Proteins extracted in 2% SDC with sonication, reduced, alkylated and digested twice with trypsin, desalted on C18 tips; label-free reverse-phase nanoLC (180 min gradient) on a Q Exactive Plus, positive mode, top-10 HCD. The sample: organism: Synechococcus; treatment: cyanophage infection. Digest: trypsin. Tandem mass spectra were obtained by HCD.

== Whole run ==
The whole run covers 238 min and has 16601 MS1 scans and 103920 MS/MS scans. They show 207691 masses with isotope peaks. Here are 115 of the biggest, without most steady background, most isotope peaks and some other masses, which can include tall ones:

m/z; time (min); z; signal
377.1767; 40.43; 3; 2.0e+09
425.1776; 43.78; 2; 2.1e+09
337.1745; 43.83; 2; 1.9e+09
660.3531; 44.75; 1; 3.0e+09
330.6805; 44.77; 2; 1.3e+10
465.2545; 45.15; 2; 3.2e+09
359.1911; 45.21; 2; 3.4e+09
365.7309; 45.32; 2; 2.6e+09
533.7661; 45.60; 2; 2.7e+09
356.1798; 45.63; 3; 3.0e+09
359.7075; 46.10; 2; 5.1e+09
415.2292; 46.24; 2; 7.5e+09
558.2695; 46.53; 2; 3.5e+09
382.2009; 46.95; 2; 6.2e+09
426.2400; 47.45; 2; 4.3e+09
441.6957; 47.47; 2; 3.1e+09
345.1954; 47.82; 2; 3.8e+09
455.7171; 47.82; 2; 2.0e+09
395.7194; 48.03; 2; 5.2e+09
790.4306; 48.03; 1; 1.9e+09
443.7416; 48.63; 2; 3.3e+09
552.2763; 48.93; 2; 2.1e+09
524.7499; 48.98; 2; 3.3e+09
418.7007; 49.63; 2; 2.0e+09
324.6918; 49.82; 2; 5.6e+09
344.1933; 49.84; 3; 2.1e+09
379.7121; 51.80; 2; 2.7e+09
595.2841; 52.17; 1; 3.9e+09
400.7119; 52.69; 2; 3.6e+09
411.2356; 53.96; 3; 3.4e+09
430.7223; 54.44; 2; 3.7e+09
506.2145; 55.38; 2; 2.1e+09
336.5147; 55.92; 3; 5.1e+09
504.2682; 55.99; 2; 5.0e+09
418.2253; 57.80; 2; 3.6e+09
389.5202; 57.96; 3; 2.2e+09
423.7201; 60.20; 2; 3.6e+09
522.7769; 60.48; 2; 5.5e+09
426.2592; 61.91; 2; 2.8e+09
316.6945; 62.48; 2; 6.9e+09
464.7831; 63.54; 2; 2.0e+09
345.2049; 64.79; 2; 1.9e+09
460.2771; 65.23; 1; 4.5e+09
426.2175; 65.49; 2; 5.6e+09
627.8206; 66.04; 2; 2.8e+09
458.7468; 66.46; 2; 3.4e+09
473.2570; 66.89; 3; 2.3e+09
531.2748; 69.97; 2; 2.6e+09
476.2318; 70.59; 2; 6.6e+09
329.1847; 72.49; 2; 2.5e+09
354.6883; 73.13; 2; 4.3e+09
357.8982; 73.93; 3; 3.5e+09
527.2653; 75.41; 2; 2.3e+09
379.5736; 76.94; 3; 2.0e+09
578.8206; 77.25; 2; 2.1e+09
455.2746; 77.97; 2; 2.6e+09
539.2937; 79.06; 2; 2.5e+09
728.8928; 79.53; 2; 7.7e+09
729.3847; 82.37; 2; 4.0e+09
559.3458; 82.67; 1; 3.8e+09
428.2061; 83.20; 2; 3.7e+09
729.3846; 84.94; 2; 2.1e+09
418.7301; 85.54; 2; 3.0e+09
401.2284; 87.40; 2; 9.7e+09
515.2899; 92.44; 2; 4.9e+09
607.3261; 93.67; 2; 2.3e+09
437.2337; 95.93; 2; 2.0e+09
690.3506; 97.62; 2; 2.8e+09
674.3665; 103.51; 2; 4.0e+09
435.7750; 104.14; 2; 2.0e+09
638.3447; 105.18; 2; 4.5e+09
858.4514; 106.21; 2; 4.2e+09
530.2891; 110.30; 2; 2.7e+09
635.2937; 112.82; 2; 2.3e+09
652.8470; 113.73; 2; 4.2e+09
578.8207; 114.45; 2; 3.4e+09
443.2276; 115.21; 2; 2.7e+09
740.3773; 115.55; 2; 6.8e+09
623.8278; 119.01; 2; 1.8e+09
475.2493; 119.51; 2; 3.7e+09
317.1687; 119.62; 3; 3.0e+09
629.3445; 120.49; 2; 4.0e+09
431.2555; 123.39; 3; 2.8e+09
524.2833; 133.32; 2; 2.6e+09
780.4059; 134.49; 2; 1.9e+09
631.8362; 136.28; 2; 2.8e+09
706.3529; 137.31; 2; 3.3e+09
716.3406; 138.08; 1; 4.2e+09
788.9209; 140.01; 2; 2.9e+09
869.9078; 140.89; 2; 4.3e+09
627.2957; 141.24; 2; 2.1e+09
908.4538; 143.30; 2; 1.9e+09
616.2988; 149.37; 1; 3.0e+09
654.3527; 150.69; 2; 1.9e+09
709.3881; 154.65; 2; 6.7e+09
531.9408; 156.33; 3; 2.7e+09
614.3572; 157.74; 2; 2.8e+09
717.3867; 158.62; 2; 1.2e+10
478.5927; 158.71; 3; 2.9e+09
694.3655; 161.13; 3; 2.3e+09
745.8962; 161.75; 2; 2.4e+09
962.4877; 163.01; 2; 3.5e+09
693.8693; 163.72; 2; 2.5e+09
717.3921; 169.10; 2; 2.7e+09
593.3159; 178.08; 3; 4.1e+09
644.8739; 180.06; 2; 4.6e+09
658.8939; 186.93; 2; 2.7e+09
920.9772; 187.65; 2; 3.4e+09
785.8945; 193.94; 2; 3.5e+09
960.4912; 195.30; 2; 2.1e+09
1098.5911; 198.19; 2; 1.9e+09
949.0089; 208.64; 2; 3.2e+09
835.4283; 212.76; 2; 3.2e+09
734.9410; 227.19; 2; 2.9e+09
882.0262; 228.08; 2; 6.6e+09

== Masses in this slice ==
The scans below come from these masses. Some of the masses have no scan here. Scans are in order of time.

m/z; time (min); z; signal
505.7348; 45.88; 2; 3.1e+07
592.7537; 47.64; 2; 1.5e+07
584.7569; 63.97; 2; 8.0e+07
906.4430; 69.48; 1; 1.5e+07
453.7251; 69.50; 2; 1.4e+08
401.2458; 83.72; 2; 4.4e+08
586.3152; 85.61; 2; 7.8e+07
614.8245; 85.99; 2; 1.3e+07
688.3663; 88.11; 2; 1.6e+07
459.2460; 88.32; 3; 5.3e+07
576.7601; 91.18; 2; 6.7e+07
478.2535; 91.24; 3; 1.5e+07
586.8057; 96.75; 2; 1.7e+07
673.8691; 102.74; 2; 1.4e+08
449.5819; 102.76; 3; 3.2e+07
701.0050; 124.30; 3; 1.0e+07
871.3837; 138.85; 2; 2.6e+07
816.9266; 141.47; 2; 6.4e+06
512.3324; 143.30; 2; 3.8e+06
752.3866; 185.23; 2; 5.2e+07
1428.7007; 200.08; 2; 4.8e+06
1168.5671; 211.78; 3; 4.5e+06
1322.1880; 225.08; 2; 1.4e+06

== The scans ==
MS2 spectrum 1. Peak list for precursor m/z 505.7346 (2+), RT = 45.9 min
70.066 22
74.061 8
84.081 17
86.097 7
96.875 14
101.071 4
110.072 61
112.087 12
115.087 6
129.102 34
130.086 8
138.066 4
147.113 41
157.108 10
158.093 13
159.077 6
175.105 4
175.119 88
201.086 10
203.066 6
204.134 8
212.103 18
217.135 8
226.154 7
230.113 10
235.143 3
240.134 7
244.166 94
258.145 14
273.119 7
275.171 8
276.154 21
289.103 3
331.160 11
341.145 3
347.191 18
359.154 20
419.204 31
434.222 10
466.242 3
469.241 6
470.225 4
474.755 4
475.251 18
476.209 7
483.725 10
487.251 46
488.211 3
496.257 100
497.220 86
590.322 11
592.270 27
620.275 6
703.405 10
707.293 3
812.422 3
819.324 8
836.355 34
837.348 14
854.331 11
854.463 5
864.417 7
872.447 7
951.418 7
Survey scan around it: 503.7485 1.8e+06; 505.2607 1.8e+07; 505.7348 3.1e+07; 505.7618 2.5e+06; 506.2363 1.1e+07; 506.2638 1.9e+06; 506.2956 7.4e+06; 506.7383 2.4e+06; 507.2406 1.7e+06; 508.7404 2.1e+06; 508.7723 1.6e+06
Candidate: RFDSNTDR
Confidence in the match: 0.95
Runners-up: none close
Fragment matches: 175.119 y1 | 592.270 y5 | 707.293 y6 | 419.204 b3 | 620.275 b5 | 836.355 b7 | 157.108 y1-H2O | 158.093 y1-NH3 | 273.119 y2-NH3 | 488.211 y4-NH3 | 819.324 b7-NH3 | 497.220 prec-NH3++ | 74.061 imm T | 112.087 imm R-NH3

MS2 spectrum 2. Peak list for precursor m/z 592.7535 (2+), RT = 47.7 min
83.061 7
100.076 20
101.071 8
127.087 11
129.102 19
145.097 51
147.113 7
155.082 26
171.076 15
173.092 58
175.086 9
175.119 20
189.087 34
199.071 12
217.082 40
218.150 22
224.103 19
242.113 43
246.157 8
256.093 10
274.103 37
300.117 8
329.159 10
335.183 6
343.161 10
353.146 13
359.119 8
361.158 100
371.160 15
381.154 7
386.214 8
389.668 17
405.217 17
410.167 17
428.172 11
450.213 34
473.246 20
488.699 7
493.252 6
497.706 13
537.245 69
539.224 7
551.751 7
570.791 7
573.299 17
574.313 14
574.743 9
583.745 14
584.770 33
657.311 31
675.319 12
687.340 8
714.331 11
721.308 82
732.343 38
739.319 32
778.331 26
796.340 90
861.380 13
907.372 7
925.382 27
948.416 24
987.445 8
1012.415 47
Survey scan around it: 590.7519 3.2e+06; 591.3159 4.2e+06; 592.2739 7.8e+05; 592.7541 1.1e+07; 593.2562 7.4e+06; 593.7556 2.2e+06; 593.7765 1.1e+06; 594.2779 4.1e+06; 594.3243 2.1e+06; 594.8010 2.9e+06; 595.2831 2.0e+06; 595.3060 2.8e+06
Candidate: ATSEGW(+15.99)SGM(+15.99)AR
Confidence in the match: 0.90
Runners-up: none close
Fragment matches: 175.119 y1 | 246.157 y2 | 450.213 y4 | 537.245 y5 | 739.319 y6 | 796.340 y7 | 925.382 y8 | 1012.415 y9 | 173.092 b2 | 386.214 y4-CH4SO | 473.246 y5-CH4SO | 675.319 y6-CH4SO | 721.308 y6-H2O | 361.158 y6-H2O++ | 732.343 y7-CH4SO | 778.331 y7-H2O | 389.668 y7-H2O++ | 861.380 y8-CH4SO | 907.372 y8-H2O | 948.416 y9-CH4SO | 497.706 y9-H2O++ | 155.082 b2-H2O | 242.113 b3-H2O | 371.160 b4-H2O | 145.097 a2 | 583.745 prec-H2O++ | 171.076 internal TS-H2O | 189.087 internal TS | 199.071 internal SE-H2O | 217.082 internal SE | 256.093 internal SEG-H2O | 274.103 internal SEG

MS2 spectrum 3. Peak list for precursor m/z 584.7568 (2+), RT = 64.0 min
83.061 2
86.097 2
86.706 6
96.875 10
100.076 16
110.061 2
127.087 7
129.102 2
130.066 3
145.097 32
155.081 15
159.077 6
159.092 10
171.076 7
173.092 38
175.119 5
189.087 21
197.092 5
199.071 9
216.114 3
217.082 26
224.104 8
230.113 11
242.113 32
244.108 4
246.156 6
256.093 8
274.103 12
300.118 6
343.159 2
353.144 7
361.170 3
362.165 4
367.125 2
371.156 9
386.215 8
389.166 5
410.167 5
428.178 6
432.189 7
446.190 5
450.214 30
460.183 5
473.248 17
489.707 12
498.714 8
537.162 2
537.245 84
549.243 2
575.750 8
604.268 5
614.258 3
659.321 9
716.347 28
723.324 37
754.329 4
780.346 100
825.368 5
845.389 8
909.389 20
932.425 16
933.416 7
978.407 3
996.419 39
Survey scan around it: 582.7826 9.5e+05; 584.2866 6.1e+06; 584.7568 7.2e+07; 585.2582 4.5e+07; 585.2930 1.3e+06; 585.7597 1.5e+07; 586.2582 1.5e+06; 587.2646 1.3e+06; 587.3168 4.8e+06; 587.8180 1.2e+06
Relative to scan 2, this peptide measures about 15.99 Da lighter. The peaks in common include scan 2's b2, y1, y2, y4 and y5. Shifted by that mass: scan 2's y6 to 723.324, y7 to 780.346, y8 to 909.389, y9 to 996.419.
Candidate: ATSEGWSGM(+15.99)AR
Confidence in the match: 0.99
Runners-up: none close
Fragment matches: 175.119 y1 | 246.156 y2 | 450.214 y4 | 537.245 y5 | 723.324 y6 | 362.165 y6++ | 780.346 y7 | 909.389 y8 | 996.419 y9 | 498.714 y9++ | 549.243 y10++ | 173.092 b2 | 389.166 b4 | 446.190 b5 | 386.215 y4-CH4SO | 473.248 y5-CH4SO | 716.347 y7-CH4SO | 845.389 y8-CH4SO | 932.425 y9-CH4SO | 978.407 y9-H2O | 489.707 y9-H2O++ | 155.081 b2-H2O | 242.113 b3-H2O | 371.156 b4-H2O | 428.178 b5-H2O | 614.258 b6-H2O | 145.097 a2 | 361.170 a4 | 575.750 prec-H2O++ | 171.076 internal TS-H2O | 189.087 internal TS | 199.071 internal SE-H2O | 216.114 internal GW-CO | 217.082 internal SE | 244.108 internal GW | 256.093 internal SEG-H2O | 274.103 internal SEG | 460.183 internal SEGW | 159.092 imm W

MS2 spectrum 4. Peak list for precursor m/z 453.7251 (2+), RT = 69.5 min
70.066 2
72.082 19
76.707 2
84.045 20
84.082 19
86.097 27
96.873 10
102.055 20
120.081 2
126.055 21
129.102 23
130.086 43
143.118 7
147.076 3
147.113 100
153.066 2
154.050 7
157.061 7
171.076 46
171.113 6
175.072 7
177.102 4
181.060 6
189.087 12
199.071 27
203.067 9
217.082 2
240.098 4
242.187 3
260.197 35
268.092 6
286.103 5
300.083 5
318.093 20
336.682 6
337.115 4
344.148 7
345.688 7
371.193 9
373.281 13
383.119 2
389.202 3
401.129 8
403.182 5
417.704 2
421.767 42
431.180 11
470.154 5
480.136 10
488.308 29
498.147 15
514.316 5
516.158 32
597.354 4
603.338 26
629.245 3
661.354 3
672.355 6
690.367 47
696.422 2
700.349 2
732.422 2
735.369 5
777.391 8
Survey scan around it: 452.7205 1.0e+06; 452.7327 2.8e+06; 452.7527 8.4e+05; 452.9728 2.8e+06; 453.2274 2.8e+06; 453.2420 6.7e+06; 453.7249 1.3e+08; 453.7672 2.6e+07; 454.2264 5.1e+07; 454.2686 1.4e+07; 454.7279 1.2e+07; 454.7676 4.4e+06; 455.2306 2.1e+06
Candidate: ESSDDLIK
Confidence in the match: 0.99
Runners-up: none close
Fragment matches: 147.113 y1 | 260.197 y2 | 373.281 y3 | 488.308 y4 | 603.338 y5 | 690.367 y6 | 345.688 y6++ | 389.202 y7++ | 217.082 b2 | 129.102 y1-H2O | 130.086 y1-NH3 | 242.187 y2-H2O | 672.355 y6-H2O | 336.682 y6-H2O++ | 199.071 b2-H2O | 286.103 b3-H2O | 401.129 b4-H2O | 516.158 b5-H2O | 629.245 b6-H2O | 102.055 a1 | 189.087 a2 | 147.076 internal SS-CO | 157.061 internal SS-H2O | 175.072 internal SS | 203.067 internal SD | 300.083 internal SDD-H2O | 318.093 internal SDD | 344.148 internal DDL | 431.180 internal SDDL | 84.045 imm E-H2O | 84.082 imm K-NH3 | 86.097 imm L/I

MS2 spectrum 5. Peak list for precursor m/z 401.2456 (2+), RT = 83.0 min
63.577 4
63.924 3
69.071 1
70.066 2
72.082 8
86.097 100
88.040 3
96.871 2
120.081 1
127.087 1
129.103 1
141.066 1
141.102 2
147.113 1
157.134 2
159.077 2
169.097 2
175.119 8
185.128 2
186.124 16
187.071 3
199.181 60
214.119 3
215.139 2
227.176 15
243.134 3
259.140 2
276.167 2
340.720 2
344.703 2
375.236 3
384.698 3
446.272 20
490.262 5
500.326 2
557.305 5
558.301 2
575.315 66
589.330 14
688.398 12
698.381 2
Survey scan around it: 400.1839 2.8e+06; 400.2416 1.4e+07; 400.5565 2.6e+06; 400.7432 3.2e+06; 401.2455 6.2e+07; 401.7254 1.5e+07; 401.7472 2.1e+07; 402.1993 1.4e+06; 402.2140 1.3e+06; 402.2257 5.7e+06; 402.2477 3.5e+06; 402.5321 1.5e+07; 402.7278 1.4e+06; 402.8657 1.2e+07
Candidate: IIEGLTR
Confidence in the match: 0.50
Runners-up: ILEGITR (0.50)
The sequence fits with Ile and with Leu.
Fragment matches for the first candidate: 175.119 y1 | 276.167 y2 | 446.272 y4 | 575.315 y5 | 688.398 y6 | 344.703 y6++ | 227.176 b2 | 259.140 y2-NH3 | 557.305 y5-H2O | 199.181 a2 | 159.077 internal EG-CO | 187.071 internal EG | 215.139 internal LT | 243.134 internal IE | 86.097 imm L/I

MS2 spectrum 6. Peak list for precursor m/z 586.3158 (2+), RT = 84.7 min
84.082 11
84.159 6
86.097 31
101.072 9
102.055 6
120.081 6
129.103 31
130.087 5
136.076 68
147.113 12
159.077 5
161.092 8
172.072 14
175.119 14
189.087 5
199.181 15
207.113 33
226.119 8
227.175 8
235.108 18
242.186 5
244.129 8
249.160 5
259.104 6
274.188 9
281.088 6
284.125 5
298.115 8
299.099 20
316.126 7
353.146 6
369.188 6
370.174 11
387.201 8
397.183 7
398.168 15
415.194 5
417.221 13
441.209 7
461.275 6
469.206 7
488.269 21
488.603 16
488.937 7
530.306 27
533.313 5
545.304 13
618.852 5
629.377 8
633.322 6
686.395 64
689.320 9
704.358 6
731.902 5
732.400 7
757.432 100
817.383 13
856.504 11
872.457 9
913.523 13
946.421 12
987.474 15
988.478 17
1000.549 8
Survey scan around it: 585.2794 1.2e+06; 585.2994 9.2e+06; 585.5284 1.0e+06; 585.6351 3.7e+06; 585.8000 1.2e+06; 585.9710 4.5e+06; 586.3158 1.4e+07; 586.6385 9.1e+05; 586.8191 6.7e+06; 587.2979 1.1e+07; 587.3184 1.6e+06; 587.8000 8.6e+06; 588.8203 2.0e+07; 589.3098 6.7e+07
Candidate: GNSGVAGVIQNR
Confidence in the match: 0.99
Runners-up: none close
Fragment matches: 175.119 y1 | 417.221 y3 | 530.306 y4 | 629.377 y5 | 686.395 y6 | 757.432 y7 | 856.504 y8 | 913.523 y9 | 1000.549 y10 | 172.072 b2 | 259.104 b3 | 316.126 b4 | 415.194 b5 | 298.115 b4-H2O | 299.099 b4-NH3 | 397.183 b5-H2O | 398.168 b5-NH3 | 469.206 b6-NH3 | 387.201 a5 | 226.119 internal SGV-H2O | 244.129 internal SGV | 86.097 imm L/I | 101.072 imm Q
Apparently also in the isolation window: YAYLKQPGEAGDSQVK/3 at m/z 585.30, with 147.113 y1 | 235.108 b2 | 461.275 y4 | 633.322 y6 | 704.358 y7 | 987.474 y10

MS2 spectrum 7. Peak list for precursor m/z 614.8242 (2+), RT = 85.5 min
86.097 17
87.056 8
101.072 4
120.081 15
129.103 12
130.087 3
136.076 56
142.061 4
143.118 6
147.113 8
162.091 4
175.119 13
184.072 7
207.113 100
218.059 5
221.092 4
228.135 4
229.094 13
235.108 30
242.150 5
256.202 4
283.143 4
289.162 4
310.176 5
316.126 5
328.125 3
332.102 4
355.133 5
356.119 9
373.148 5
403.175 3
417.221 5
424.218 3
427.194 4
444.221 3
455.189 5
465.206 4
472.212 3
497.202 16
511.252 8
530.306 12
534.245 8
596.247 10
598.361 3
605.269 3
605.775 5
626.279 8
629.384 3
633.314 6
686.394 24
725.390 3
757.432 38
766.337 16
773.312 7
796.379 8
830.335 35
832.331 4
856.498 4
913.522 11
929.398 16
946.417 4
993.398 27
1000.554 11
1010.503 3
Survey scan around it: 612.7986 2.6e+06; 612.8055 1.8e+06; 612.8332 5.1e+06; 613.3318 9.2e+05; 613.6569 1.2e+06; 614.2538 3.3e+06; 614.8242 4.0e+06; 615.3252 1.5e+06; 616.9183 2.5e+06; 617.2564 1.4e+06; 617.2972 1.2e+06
Against scan 6, this peptide measures about 57.02 Da heavier. Recurring here: that scan's y1, y3, y4, y6, y7, y8, y9 and y10. Shifted by that mass: scan 6's b2 to 229.094, b3 to 316.126, b4 to 373.148, b5 to 472.212.
Candidate: (+57.02)-GNSGVAGVIQNR
Confidence in the match: 0.70
Runners-up: none close
Fragment matches: 175.119 y1 | 289.162 y2 | 417.221 y3 | 530.306 y4 | 686.394 y6 | 757.432 y7 | 856.498 y8 | 913.522 y9 | 1000.554 y10 | 229.094 b2 | 316.126 b3 | 373.148 b4 | 472.212 b5 | 355.133 b4-H2O | 356.119 b4-NH3 | 455.189 b5-NH3 | 87.056 a1 | 444.221 a5 | 228.135 internal GVA | 86.097 imm L/I | 101.072 imm Q

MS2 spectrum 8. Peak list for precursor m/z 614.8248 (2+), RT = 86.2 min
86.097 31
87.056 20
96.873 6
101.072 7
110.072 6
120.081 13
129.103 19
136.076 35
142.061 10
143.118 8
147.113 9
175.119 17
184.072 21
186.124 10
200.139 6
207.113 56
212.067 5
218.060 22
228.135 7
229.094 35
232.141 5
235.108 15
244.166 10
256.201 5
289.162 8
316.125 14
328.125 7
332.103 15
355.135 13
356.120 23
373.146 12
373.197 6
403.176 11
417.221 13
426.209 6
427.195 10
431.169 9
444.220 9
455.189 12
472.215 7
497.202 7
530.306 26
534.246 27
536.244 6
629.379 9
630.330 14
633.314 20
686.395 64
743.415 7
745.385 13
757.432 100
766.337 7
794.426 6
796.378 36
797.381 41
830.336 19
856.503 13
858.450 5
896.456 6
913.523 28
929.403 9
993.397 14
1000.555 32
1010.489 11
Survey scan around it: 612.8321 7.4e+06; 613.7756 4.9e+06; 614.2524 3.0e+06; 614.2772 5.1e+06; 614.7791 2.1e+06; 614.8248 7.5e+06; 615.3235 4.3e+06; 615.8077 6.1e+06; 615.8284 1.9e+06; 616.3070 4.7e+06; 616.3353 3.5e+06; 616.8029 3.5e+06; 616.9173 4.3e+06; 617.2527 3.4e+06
Compared with scan 6, the neutral mass is about 57.02 Da heavier. Shared peaks include scan 6's y3, y4, y5, y6, y7, y8, y9 and y10. Shifted by that mass: that scan's b2 to 229.094, b3 to 316.125, b4 to 373.146, b5 to 472.215.
Candidate: (+57.02)-GNSGVAGVIQNR
Confidence in the match: 0.70
Runners-up: none close
Fragment matches: 175.119 y1 | 289.162 y2 | 417.221 y3 | 530.306 y4 | 629.379 y5 | 686.395 y6 | 757.432 y7 | 856.503 y8 | 913.523 y9 | 1000.555 y10 | 229.094 b2 | 316.125 b3 | 373.146 b4 | 472.215 b5 | 212.067 b2-NH3 | 355.135 b4-H2O | 356.120 b4-NH3 | 455.189 b5-NH3 | 87.056 a1 | 444.220 a5 | 228.135 internal GVA | 86.097 imm L/I | 101.072 imm Q

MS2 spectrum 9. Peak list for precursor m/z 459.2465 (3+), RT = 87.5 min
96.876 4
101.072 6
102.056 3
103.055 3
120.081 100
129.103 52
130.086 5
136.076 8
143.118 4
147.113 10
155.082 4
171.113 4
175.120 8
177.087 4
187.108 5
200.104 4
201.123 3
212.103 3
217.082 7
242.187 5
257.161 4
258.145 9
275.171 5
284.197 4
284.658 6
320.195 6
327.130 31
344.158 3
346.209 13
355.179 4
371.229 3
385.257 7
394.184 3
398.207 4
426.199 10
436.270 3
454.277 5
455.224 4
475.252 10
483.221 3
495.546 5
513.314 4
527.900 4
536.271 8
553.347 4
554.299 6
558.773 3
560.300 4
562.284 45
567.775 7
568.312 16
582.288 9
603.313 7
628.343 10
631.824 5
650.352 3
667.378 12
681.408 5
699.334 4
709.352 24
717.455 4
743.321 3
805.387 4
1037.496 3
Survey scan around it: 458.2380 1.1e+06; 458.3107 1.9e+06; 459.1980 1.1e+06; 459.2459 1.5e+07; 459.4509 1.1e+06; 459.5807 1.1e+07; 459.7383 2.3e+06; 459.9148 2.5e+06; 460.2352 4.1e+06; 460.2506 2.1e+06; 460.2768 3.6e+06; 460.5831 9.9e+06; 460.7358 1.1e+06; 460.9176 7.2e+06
Candidate: IKPGGDVFSEAQK
Confidence in the match: 0.99
Runners-up: none close
Fragment matches: 147.113 y1 | 275.171 y2 | 346.209 y3 | 475.252 y4 | 562.284 y5 | 709.352 y6 | 355.179 y6++ | 1037.496 y10 | 567.775 y11++ | 631.824 y12++ | 242.187 b2 | 568.312 b6 | 284.658 b6++ | 667.378 b7 | 129.103 y1-H2O | 130.086 y1-NH3 | 257.161 y2-H2O | 258.145 y2-NH3 | 558.773 y11-H2O++ | 650.352 b7-NH3 | 155.082 internal PG | 200.104 internal AQ | 212.103 internal PGG | 217.082 internal SE | 327.130 internal PGGD | 426.199 internal PGGDV | 101.072 imm Q | 102.056 imm E | 120.081 imm F

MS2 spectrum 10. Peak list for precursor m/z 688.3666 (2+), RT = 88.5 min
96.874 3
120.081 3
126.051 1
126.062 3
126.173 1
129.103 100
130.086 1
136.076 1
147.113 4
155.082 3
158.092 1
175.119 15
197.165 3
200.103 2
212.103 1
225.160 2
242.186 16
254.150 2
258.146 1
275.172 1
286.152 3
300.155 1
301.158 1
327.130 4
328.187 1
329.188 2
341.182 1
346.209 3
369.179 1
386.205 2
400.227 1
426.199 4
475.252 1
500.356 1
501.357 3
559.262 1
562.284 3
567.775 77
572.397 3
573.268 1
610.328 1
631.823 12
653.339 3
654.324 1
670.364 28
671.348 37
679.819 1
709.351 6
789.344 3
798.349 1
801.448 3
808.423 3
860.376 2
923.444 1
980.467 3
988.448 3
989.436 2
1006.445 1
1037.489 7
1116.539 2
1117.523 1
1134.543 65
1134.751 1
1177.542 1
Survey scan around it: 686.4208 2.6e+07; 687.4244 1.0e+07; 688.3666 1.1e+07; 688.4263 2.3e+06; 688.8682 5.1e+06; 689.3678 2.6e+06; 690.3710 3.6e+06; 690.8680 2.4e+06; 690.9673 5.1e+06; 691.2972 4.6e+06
Same neutral mass as scan 9, in a different charge state. The peaks in common include scan 9's y2, y3, y4, y5, y6, y10, y11++ and y12++.
Candidate: IKPGGDVFSEAQK
Confidence in the match: 0.99
Runners-up: none close
Fragment matches: 147.113 y1 | 275.172 y2 | 346.209 y3 | 475.252 y4 | 562.284 y5 | 709.351 y6 | 808.423 y7 | 923.444 y8 | 980.467 y9 | 1037.489 y10 | 1134.543 y11 | 567.775 y11++ | 631.823 y12++ | 242.186 b2 | 129.103 y1-H2O | 130.086 y1-NH3 | 258.146 y2-NH3 | 1116.539 y11-H2O | 1117.523 y11-NH3 | 559.262 y11-NH3++ | 225.160 b2-NH3 | 155.082 internal PG | 200.103 internal AQ | 212.103 internal PGG | 327.130 internal PGGD | 426.199 internal PGGDV | 573.268 internal PGGDVF | 120.081 imm F

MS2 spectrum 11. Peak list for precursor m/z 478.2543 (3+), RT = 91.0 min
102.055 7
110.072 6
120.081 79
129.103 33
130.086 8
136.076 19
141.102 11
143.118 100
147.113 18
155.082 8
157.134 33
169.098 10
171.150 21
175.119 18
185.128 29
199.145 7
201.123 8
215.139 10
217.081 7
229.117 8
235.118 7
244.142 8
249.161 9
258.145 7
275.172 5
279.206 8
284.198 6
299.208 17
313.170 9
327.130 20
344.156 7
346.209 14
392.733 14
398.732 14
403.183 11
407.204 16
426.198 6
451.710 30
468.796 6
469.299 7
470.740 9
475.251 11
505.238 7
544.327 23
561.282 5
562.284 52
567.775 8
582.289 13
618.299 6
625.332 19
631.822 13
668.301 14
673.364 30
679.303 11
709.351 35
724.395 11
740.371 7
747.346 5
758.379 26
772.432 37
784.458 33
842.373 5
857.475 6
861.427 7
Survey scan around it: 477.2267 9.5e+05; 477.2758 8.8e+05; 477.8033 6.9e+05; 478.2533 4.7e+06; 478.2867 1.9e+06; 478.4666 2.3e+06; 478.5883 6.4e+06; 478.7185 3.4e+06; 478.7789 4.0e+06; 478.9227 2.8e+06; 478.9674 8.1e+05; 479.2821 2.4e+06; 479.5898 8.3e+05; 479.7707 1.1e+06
Against scan 10, this peptide measures about 57.02 Da heavier. Shared peaks include that scan's y1, y2, y3, y4, y5, y6, y11++ and y12++. Moved by the same mass: that scan's b2 to 299.208.
Candidate: (+57.02)-IKPGGDVFSEAQK
Confidence in the match: 0.65
Runners-up: IK(+57.02)PGGDVFSEAQK (0.15)
The doubt is over which residue is modified.
Fragment matches for the first candidate: 147.113 y1 | 275.172 y2 | 346.209 y3 | 475.251 y4 | 562.284 y5 | 709.351 y6 | 567.775 y11++ | 631.822 y12++ | 299.208 b2 | 625.332 b6 | 313.170 b6++ | 724.395 b7 | 129.103 y1-H2O | 130.086 y1-NH3 | 258.145 y2-NH3 | 141.102 b2-H2O++ | 143.118 a1 | 155.082 internal PG | 217.081 internal SE | 327.130 internal PGGD | 426.198 internal PGGDV | 102.055 imm E | 120.081 imm F

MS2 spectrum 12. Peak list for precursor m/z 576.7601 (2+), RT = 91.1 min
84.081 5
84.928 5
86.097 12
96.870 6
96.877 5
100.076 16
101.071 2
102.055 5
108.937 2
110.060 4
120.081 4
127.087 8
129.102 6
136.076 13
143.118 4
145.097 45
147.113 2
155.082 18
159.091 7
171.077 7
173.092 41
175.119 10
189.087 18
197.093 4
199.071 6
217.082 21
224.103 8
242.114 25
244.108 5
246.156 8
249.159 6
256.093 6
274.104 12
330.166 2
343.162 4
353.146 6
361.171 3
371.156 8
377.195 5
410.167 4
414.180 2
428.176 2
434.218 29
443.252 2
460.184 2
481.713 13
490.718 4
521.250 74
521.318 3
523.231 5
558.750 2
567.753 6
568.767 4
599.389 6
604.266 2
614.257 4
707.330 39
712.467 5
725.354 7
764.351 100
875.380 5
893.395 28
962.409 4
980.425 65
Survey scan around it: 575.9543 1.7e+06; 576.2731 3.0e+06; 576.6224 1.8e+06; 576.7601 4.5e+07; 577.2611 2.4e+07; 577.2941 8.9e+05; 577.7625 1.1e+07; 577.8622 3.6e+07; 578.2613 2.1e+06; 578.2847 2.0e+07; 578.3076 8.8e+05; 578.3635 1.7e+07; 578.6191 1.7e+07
Compared with scan 3, the neutral mass is about 15.99 Da lighter. The peaks in common include scan 3's b2, y1 and y2. Moved by the same mass: that scan's y4 to 434.218, y5 to 521.250, y6 to 707.330, y7 to 764.351, y8 to 893.395.
Candidate: ATSEGWSGMAR
Confidence in the match: 0.99
Runners-up: none close
Fragment matches: 175.119 y1 | 246.156 y2 | 377.195 y3 | 434.218 y4 | 521.250 y5 | 707.330 y6 | 764.351 y7 | 893.395 y8 | 980.425 y9 | 490.718 y9++ | 173.092 b2 | 875.380 y8-H2O | 962.409 y9-H2O | 481.713 y9-H2O++ | 155.082 b2-H2O | 242.114 b3-H2O | 371.156 b4-H2O | 428.176 b5-H2O | 614.257 b6-H2O | 145.097 a2 | 567.753 prec-H2O++ | 171.077 internal TS-H2O | 189.087 internal TS | 199.071 internal SE-H2O | 217.082 internal SE | 244.108 internal GW | 256.093 internal SEG-H2O | 274.104 internal SEG | 460.184 internal SEGW | 102.055 imm E | 159.091 imm W

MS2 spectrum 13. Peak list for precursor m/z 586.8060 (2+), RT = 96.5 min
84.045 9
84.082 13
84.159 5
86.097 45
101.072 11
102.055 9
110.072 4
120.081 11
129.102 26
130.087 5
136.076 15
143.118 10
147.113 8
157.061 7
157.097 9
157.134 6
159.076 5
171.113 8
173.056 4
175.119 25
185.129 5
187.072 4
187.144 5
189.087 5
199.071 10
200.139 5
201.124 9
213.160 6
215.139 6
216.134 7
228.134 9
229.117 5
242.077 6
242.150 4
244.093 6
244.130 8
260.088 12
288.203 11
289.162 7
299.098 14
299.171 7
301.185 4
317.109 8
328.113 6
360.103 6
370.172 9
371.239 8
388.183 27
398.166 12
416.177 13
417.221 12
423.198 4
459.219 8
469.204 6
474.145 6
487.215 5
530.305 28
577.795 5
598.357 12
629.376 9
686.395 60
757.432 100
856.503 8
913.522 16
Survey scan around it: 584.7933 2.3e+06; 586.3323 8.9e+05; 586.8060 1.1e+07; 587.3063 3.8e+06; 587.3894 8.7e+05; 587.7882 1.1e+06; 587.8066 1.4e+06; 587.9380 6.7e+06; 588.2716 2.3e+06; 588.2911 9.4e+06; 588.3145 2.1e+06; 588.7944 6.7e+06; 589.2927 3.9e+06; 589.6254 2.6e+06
Compared with scan 6, this peptide measures about 0.98 Da heavier. Recurring here: scan 6's y1, y3, y4, y5, y6, y7, y8 and y9. Moved by the same mass: that scan's b2 to 173.056, b3 to 260.088, b4 to 317.109, b5 to 416.177.
Candidate: GN(+0.98)SGVAGVIQNR
Confidence in the match: 0.98
Runners-up: none close
Fragment matches: 175.119 y1 | 289.162 y2 | 417.221 y3 | 530.305 y4 | 629.376 y5 | 686.395 y6 | 757.432 y7 | 856.503 y8 | 913.522 y9 | 173.056 b2 | 260.088 b3 | 317.109 b4 | 416.177 b5 | 487.215 b6 | 242.077 b3-H2O | 299.098 b4-H2O | 398.166 b5-H2O | 469.204 b6-H2O | 388.183 a5 | 459.219 a6 | 577.795 prec-H2O++ | 129.102 internal GV-CO | 143.118 internal VA-CO | 157.097 internal GV | 171.113 internal VA | 213.160 internal VI | 228.134 internal GVA | 242.150 internal IQ | 244.130 internal SGV | 84.045 imm Q-NH3 | 86.097 imm L/I | 101.072 imm Q

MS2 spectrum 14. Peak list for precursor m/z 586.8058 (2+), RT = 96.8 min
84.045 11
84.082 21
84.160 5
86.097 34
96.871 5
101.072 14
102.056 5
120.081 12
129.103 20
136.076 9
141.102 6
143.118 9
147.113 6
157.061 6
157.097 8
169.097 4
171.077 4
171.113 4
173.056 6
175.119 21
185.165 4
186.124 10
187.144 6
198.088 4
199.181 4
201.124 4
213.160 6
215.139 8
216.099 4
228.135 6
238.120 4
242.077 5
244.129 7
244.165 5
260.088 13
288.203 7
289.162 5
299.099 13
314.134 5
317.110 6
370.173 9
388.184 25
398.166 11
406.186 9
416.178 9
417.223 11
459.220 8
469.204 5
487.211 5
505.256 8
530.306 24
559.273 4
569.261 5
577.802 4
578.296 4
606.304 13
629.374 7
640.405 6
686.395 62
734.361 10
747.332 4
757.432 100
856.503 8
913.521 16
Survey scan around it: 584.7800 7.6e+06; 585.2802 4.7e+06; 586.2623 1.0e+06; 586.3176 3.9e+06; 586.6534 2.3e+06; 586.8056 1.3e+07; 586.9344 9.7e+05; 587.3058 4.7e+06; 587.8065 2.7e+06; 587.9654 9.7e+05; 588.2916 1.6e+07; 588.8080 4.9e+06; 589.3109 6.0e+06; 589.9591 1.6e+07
Same precursor as scan 13 and at about the same time. Recurring here: that scan's y2, y3, y4, y5, y6, y7, y8 and y9.
Candidate: GN(+0.98)SGVAGVIQNR
Confidence in the match: 0.98
Runners-up: none close
Fragment matches: 175.119 y1 | 289.162 y2 | 417.223 y3 | 530.306 y4 | 629.374 y5 | 686.395 y6 | 757.432 y7 | 856.503 y8 | 913.521 y9 | 173.056 b2 | 260.088 b3 | 317.110 b4 | 416.178 b5 | 487.211 b6 | 242.077 b3-H2O | 299.099 b4-H2O | 398.166 b5-H2O | 469.204 b6-H2O | 388.184 a5 | 459.220 a6 | 577.802 prec-H2O++ | 578.296 prec-NH3++ | 129.103 internal GV-CO | 143.118 internal VA-CO | 157.097 internal GV | 171.113 internal VA | 185.165 internal VI-CO | 213.160 internal VI | 228.135 internal GVA | 244.129 internal SGV | 84.045 imm Q-NH3 | 86.097 imm L/I | 101.072 imm Q

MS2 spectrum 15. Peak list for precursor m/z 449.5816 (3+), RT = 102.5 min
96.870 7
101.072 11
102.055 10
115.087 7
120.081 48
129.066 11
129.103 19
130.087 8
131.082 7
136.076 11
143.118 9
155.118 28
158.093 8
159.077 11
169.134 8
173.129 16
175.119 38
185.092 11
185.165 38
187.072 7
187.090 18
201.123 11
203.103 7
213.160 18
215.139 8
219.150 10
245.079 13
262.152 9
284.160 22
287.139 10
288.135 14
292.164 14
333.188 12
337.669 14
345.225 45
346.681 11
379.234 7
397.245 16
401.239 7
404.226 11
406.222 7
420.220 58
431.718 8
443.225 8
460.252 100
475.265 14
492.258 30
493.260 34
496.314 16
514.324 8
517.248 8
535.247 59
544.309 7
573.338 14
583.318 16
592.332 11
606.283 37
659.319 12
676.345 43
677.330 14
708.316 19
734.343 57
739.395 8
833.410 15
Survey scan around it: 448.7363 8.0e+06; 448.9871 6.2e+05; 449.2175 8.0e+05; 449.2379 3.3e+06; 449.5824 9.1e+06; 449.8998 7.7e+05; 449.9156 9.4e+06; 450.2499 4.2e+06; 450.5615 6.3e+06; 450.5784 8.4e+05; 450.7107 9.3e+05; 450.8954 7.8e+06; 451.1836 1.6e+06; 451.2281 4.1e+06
Candidate: VITTVVGAADSASR
Confidence in the match: 0.99
Runners-up: none close
Fragment matches: 175.119 y1 | 262.152 y2 | 333.188 y3 | 420.220 y4 | 535.247 y5 | 606.283 y6 | 677.330 y7 | 734.343 y8 | 833.410 y9 | 213.160 b2 | 514.324 b5 | 158.093 y1-NH3 | 659.319 y7-H2O | 397.245 b4-H2O | 496.314 b5-H2O | 185.165 a2 | 401.239 internal TTVV

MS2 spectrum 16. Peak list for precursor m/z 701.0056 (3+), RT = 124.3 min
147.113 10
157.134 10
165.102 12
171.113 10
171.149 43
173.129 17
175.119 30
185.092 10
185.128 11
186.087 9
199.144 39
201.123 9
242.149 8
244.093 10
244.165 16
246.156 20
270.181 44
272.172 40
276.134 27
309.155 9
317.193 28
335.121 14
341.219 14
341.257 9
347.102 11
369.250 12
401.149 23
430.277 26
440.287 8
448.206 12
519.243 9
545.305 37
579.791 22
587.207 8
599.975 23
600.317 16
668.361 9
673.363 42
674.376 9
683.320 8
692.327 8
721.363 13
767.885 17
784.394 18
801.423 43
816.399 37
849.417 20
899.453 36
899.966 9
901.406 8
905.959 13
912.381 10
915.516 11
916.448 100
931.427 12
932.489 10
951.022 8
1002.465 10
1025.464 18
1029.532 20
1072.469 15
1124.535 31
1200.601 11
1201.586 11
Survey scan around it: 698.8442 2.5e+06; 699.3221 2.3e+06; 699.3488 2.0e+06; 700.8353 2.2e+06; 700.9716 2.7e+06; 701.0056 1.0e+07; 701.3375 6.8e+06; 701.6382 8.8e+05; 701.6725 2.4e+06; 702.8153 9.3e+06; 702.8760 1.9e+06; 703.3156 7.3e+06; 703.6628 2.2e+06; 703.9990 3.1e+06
Candidate: VVAVAC(+57.02)DADGNIDQQDLAAR
Confidence in the match: 0.99
Runners-up: none close
Fragment matches: 175.119 y1 | 246.156 y2 | 317.193 y3 | 430.277 y4 | 545.305 y5 | 673.363 y6 | 801.423 y7 | 916.448 y8 | 1029.532 y9 | 1200.601 y11 | 199.144 b2 | 270.181 b3 | 369.250 b4 | 440.287 b5 | 600.317 b6 | 901.406 b9 | 1072.469 b11 | 784.394 y7-NH3 | 171.149 a2 | 341.257 a4 | 157.134 internal LA-CO | 171.113 internal VA | 185.128 internal LA | 242.149 internal AVA | 244.093 internal DQ | 341.219 internal VAVA | 347.102 internal AC(+57.02)D

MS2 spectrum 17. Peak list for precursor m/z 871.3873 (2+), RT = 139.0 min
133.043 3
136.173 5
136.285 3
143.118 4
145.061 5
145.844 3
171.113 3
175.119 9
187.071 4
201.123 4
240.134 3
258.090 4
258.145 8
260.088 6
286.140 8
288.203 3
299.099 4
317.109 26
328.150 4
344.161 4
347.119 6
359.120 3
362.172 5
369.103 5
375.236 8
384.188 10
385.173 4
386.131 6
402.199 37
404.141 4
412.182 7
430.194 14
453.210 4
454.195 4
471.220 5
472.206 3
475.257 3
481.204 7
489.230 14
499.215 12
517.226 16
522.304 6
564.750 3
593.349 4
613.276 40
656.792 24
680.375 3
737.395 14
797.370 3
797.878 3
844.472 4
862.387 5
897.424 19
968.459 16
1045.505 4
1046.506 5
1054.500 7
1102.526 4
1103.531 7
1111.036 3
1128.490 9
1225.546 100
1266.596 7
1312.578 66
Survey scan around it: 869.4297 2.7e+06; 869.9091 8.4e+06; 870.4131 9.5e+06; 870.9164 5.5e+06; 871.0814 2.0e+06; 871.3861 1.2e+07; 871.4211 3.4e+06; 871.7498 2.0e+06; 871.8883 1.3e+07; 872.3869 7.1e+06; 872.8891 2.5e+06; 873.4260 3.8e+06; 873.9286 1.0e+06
Candidate: SGDGISPC(+57.02)AC(+57.02)GSAFSLR
Confidence in the match: 0.99
Runners-up: none close
Fragment matches: 175.119 y1 | 288.203 y2 | 375.236 y3 | 522.304 y4 | 680.375 y6 | 737.395 y7 | 897.424 y8 | 968.459 y9 | 1128.490 y10 | 564.750 y10++ | 1225.546 y11 | 613.276 y11++ | 1312.578 y12 | 656.792 y12++ | 145.061 b2 | 260.088 b3 | 317.109 b4 | 430.194 b5 | 517.226 b6 | 299.099 b4-H2O | 412.182 b5-H2O | 499.215 b6-H2O | 402.199 a5 | 489.230 a6 | 862.387 prec-H2O++ | 143.118 internal GI-CO | 171.113 internal GI | 201.123 internal IS | 240.134 internal GIS-H2O | 258.090 internal PC(+57.02) | 258.145 internal GIS | 286.140 internal DGI | 133.043 imm C(cam)

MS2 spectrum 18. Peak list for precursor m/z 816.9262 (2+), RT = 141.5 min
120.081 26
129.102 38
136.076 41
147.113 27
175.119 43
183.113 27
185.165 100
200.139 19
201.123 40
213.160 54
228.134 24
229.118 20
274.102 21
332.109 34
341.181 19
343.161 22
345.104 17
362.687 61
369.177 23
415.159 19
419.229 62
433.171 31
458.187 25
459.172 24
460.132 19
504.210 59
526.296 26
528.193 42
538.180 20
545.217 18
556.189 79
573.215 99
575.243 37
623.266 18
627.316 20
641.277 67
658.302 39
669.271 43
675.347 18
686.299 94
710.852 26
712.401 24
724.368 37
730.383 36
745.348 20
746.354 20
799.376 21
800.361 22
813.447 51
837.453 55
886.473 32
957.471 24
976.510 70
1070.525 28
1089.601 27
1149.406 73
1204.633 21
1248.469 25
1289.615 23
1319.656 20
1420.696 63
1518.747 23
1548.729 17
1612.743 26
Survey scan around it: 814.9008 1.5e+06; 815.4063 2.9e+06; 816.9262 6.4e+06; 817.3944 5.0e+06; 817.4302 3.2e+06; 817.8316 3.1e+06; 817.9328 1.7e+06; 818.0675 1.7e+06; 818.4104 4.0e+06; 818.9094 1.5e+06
Candidate: LVTDDLYTSVHIEK
Confidence in the match: 0.99
Runners-up: none close
Fragment matches: 147.113 y1 | 526.296 y4 | 712.401 y6 | 813.447 y7 | 976.510 y8 | 1089.601 y9 | 1319.656 y11 | 1420.696 y12 | 710.852 y12++ | 213.160 b2 | 129.102 y1-H2O | 185.165 a2 | 332.109 internal TDD | 136.076 imm Y

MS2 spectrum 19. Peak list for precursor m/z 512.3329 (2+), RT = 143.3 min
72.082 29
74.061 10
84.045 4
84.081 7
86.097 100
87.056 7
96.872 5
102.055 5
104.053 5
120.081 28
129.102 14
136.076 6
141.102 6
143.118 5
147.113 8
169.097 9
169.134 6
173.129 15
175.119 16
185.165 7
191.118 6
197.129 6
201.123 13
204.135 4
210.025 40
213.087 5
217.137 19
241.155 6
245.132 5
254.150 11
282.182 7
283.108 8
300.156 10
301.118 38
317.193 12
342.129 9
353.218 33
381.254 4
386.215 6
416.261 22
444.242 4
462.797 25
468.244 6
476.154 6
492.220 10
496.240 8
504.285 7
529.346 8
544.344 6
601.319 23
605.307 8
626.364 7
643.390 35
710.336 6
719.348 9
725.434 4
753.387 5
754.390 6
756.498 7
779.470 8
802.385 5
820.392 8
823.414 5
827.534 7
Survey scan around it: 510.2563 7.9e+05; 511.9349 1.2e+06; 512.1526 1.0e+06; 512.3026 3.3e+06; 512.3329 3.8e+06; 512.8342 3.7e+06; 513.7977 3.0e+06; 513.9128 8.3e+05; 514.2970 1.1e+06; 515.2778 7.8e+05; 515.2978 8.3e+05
Candidate: VPALVVALNK
Confidence in the match: 0.90
Runners-up: none close
Fragment matches: 147.113 y1 | 544.344 y5 | 756.498 y7 | 827.534 y8 | 462.797 y9++ | 197.129 b2 | 129.102 y1-H2O | 169.134 a2 | 282.182 internal PAL | 72.082 imm V | 84.081 imm K-NH3 | 86.097 imm L/I | 87.056 imm N

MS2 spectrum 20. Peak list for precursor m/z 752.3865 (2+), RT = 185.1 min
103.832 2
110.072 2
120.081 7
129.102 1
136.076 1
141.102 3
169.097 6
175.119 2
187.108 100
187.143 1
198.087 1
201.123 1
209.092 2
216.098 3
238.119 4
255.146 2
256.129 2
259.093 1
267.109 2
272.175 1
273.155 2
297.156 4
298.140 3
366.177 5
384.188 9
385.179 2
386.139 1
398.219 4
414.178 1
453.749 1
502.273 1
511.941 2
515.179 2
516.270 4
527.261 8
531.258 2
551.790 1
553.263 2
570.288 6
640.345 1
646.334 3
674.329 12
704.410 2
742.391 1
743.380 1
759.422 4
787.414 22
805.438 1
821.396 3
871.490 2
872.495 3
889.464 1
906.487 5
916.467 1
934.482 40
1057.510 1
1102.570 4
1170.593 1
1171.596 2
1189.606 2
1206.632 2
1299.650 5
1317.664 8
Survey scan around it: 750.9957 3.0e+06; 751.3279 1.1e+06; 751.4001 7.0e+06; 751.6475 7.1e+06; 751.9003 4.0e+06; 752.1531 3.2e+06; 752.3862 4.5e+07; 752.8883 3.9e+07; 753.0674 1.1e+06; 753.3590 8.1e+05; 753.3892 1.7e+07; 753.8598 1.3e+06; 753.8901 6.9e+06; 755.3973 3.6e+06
Candidate: FLHEFLFPASQPA
Confidence in the match: 0.99
Runners-up: none close
Fragment matches: 187.108 y2 | 570.288 y6 | 398.219 b3 | 527.261 b4 | 674.329 b5 | 787.414 b6 | 934.482 b7 | 516.270 b8++ | 1102.570 b9 | 551.790 b9++ | 1189.606 b10 | 1317.664 b11 | 169.097 y2-H2O | 297.156 y3-H2O | 298.140 y3-NH3 | 384.188 y4-H2O | 553.263 y6-NH3 | 916.467 b7-H2O | 1171.596 b10-H2O | 1299.650 b11-H2O | 646.334 a5 | 759.422 a6 | 906.487 a7 | 743.380 prec-H2O++ | 198.087 internal SQ-H2O | 216.098 internal SQ | 238.119 internal PAS-H2O | 256.129 internal PAS | 267.109 internal HE | 414.178 internal HEF | 110.072 imm H | 120.081 imm F

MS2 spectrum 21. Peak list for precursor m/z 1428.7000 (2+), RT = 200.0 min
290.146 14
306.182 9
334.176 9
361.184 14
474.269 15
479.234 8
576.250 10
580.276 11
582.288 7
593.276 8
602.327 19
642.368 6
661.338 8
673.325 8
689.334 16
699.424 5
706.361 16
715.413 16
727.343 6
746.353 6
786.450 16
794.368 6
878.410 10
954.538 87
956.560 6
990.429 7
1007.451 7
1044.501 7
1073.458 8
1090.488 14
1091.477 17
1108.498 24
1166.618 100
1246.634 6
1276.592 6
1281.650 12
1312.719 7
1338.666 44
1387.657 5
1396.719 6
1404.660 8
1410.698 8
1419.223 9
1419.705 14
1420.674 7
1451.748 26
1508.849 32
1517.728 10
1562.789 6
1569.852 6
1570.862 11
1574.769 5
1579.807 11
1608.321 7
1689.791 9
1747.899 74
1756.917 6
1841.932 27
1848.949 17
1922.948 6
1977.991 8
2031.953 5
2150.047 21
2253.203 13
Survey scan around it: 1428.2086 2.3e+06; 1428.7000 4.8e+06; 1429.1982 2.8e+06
Candidate: FALM(+15.99)NLGDETPAQLGDPDPAALQLADR isolated at M+1
Confidence in the match: 0.99
Runners-up: none close
Fragment matches: 290.146 y2 | 361.184 y3 | 474.269 y4 | 602.327 y5 | 715.413 y6 | 786.450 y7 | 954.538 y9 | 1166.618 y11 | 1281.650 y12 | 1338.666 y13 | 1451.748 y14 | 1579.807 y15 | 1747.899 y17 | 1848.949 y18 | 1977.991 y19 | 2150.047 y21 | 479.234 b4 | 593.276 b5 | 706.361 b6 | 878.410 b8 | 1007.451 b9 | 1108.498 b10 | 1276.592 b12 | 1404.660 b13 | 1517.728 b14 | 1574.769 b15 | 1689.791 b16 | 1562.789 y15-NH3 | 576.250 b5-NH3 | 689.334 b6-NH3 | 746.353 b7-NH3 | 990.429 b9-NH3 | 1044.501 b10-CH4SO | 1090.488 b10-H2O | 1091.477 b10-NH3 | 582.288 internal PAQLGD

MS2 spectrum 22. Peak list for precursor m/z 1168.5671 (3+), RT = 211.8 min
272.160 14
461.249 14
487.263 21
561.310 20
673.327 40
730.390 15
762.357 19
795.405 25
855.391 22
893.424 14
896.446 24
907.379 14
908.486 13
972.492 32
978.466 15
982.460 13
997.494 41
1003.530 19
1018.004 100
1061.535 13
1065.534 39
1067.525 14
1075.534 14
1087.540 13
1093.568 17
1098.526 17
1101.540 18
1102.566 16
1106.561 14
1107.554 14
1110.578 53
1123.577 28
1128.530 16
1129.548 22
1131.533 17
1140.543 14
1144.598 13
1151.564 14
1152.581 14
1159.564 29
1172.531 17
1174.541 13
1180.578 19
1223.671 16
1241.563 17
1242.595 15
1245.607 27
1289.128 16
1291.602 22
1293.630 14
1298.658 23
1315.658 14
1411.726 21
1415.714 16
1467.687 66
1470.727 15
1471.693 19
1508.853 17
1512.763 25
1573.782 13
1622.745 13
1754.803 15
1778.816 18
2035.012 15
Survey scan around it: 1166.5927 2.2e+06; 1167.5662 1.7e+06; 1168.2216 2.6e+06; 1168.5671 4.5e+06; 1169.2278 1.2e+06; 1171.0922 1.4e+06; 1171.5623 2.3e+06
Candidate: C(+57.02)VGFEQWPAAHALPPDADQSTILTTYASEVAR isolated at M+2
Confidence in the match: 0.90
Runners-up: none close
Fragment matches: 795.405 y7 | 896.446 y8 | 997.494 y9 | 1110.578 y10 | 1223.671 y11 | 1411.726 y13 | 2035.012 y19 | 1018.004 y19++ | 907.379 b7 | 1467.687 b13 | 1093.568 y10-NH3 | 1065.534 y20-H2O++ | 1101.540 y21-NH3++

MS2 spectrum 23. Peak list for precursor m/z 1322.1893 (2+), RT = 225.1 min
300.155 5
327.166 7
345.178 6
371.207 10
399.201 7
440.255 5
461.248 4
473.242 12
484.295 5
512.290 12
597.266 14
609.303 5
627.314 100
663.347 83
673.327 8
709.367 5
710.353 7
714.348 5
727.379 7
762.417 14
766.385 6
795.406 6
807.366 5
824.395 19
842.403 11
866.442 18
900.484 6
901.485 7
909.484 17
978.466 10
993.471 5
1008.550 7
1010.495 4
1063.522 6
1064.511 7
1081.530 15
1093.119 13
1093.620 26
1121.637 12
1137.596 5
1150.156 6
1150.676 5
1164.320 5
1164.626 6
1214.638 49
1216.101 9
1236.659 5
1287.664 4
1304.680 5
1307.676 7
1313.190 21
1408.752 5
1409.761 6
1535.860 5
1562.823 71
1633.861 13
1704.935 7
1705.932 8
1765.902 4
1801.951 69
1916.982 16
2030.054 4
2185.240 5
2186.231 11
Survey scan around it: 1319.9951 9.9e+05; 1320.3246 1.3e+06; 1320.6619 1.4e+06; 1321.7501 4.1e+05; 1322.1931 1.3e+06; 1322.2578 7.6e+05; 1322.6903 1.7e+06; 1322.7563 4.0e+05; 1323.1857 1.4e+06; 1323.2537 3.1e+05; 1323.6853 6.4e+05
Candidate: QSPGPFLDPAAPGTADLVFVPYVER
Confidence in the match: 0.90
Runners-up: none close
Fragment matches: 663.347 y5 | 762.417 y6 | 909.484 y7 | 1008.550 y8 | 1121.637 y9 | 1236.659 y10 | 1408.752 y12 | 1562.823 y14 | 1633.861 y15 | 1801.951 y17 | 901.485 y17++ | 1916.982 y18 | 2030.054 y19 | 1137.596 y21++ | 1214.638 y23++ | 727.379 b7 | 842.403 b8 | 1010.495 b10 | 1081.530 b11 | 597.266 b6-NH3 | 709.367 b7-H2O | 710.353 b7-NH3 | 824.395 b8-H2O | 993.471 b10-NH3 | 1063.522 b11-H2O | 1064.511 b11-NH3 | 1313.190 prec-H2O++ | 300.155 internal ADL | 327.166 internal APGT | 399.201 internal PGPF | 473.242 internal PFLD | 512.290 internal PGPFL | 627.314 internal PGPFLD | 1409.761 y12 isotope

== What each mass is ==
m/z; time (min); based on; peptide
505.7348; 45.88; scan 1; RFDSNTDR
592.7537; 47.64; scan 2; ATSEGW(+15.99)SGM(+15.99)AR
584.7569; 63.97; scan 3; ATSEGWSGM(+15.99)AR
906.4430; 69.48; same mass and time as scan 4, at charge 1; ESSDDLIK
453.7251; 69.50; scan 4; ESSDDLIK
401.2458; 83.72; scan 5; IIEGLTR (I or L uncertain)
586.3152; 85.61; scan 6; GNSGVAGVIQNR
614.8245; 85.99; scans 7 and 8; (+57.02)-GNSGVAGVIQNR (uncertain)
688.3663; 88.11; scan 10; IKPGGDVFSEAQK
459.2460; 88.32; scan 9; IKPGGDVFSEAQK
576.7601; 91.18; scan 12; ATSEGWSGMAR
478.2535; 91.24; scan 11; (+57.02)-IKPGGDVFSEAQK (uncertain)
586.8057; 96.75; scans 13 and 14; GN(+0.98)SGVAGVIQNR
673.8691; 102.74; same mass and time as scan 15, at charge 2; VITTVVGAADSASR
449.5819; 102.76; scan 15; VITTVVGAADSASR
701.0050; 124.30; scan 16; VVAVAC(+57.02)DADGNIDQQDLAAR
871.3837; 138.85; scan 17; SGDGISPC(+57.02)AC(+57.02)GSAFSLR
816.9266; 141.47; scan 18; LVTDDLYTSVHIEK
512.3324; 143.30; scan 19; VPALVVALNK
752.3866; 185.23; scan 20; FLHEFLFPASQPA
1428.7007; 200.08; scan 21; FALM(+15.99)NLGDETPAQLGDPDPAALQLADR isolated at M+1
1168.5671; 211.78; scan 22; C(+57.02)VGFEQWPAAHALPPDADQSTILTTYASEVAR isolated at M+2
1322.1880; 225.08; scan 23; QSPGPFLDPAAPGTADLVFVPYVER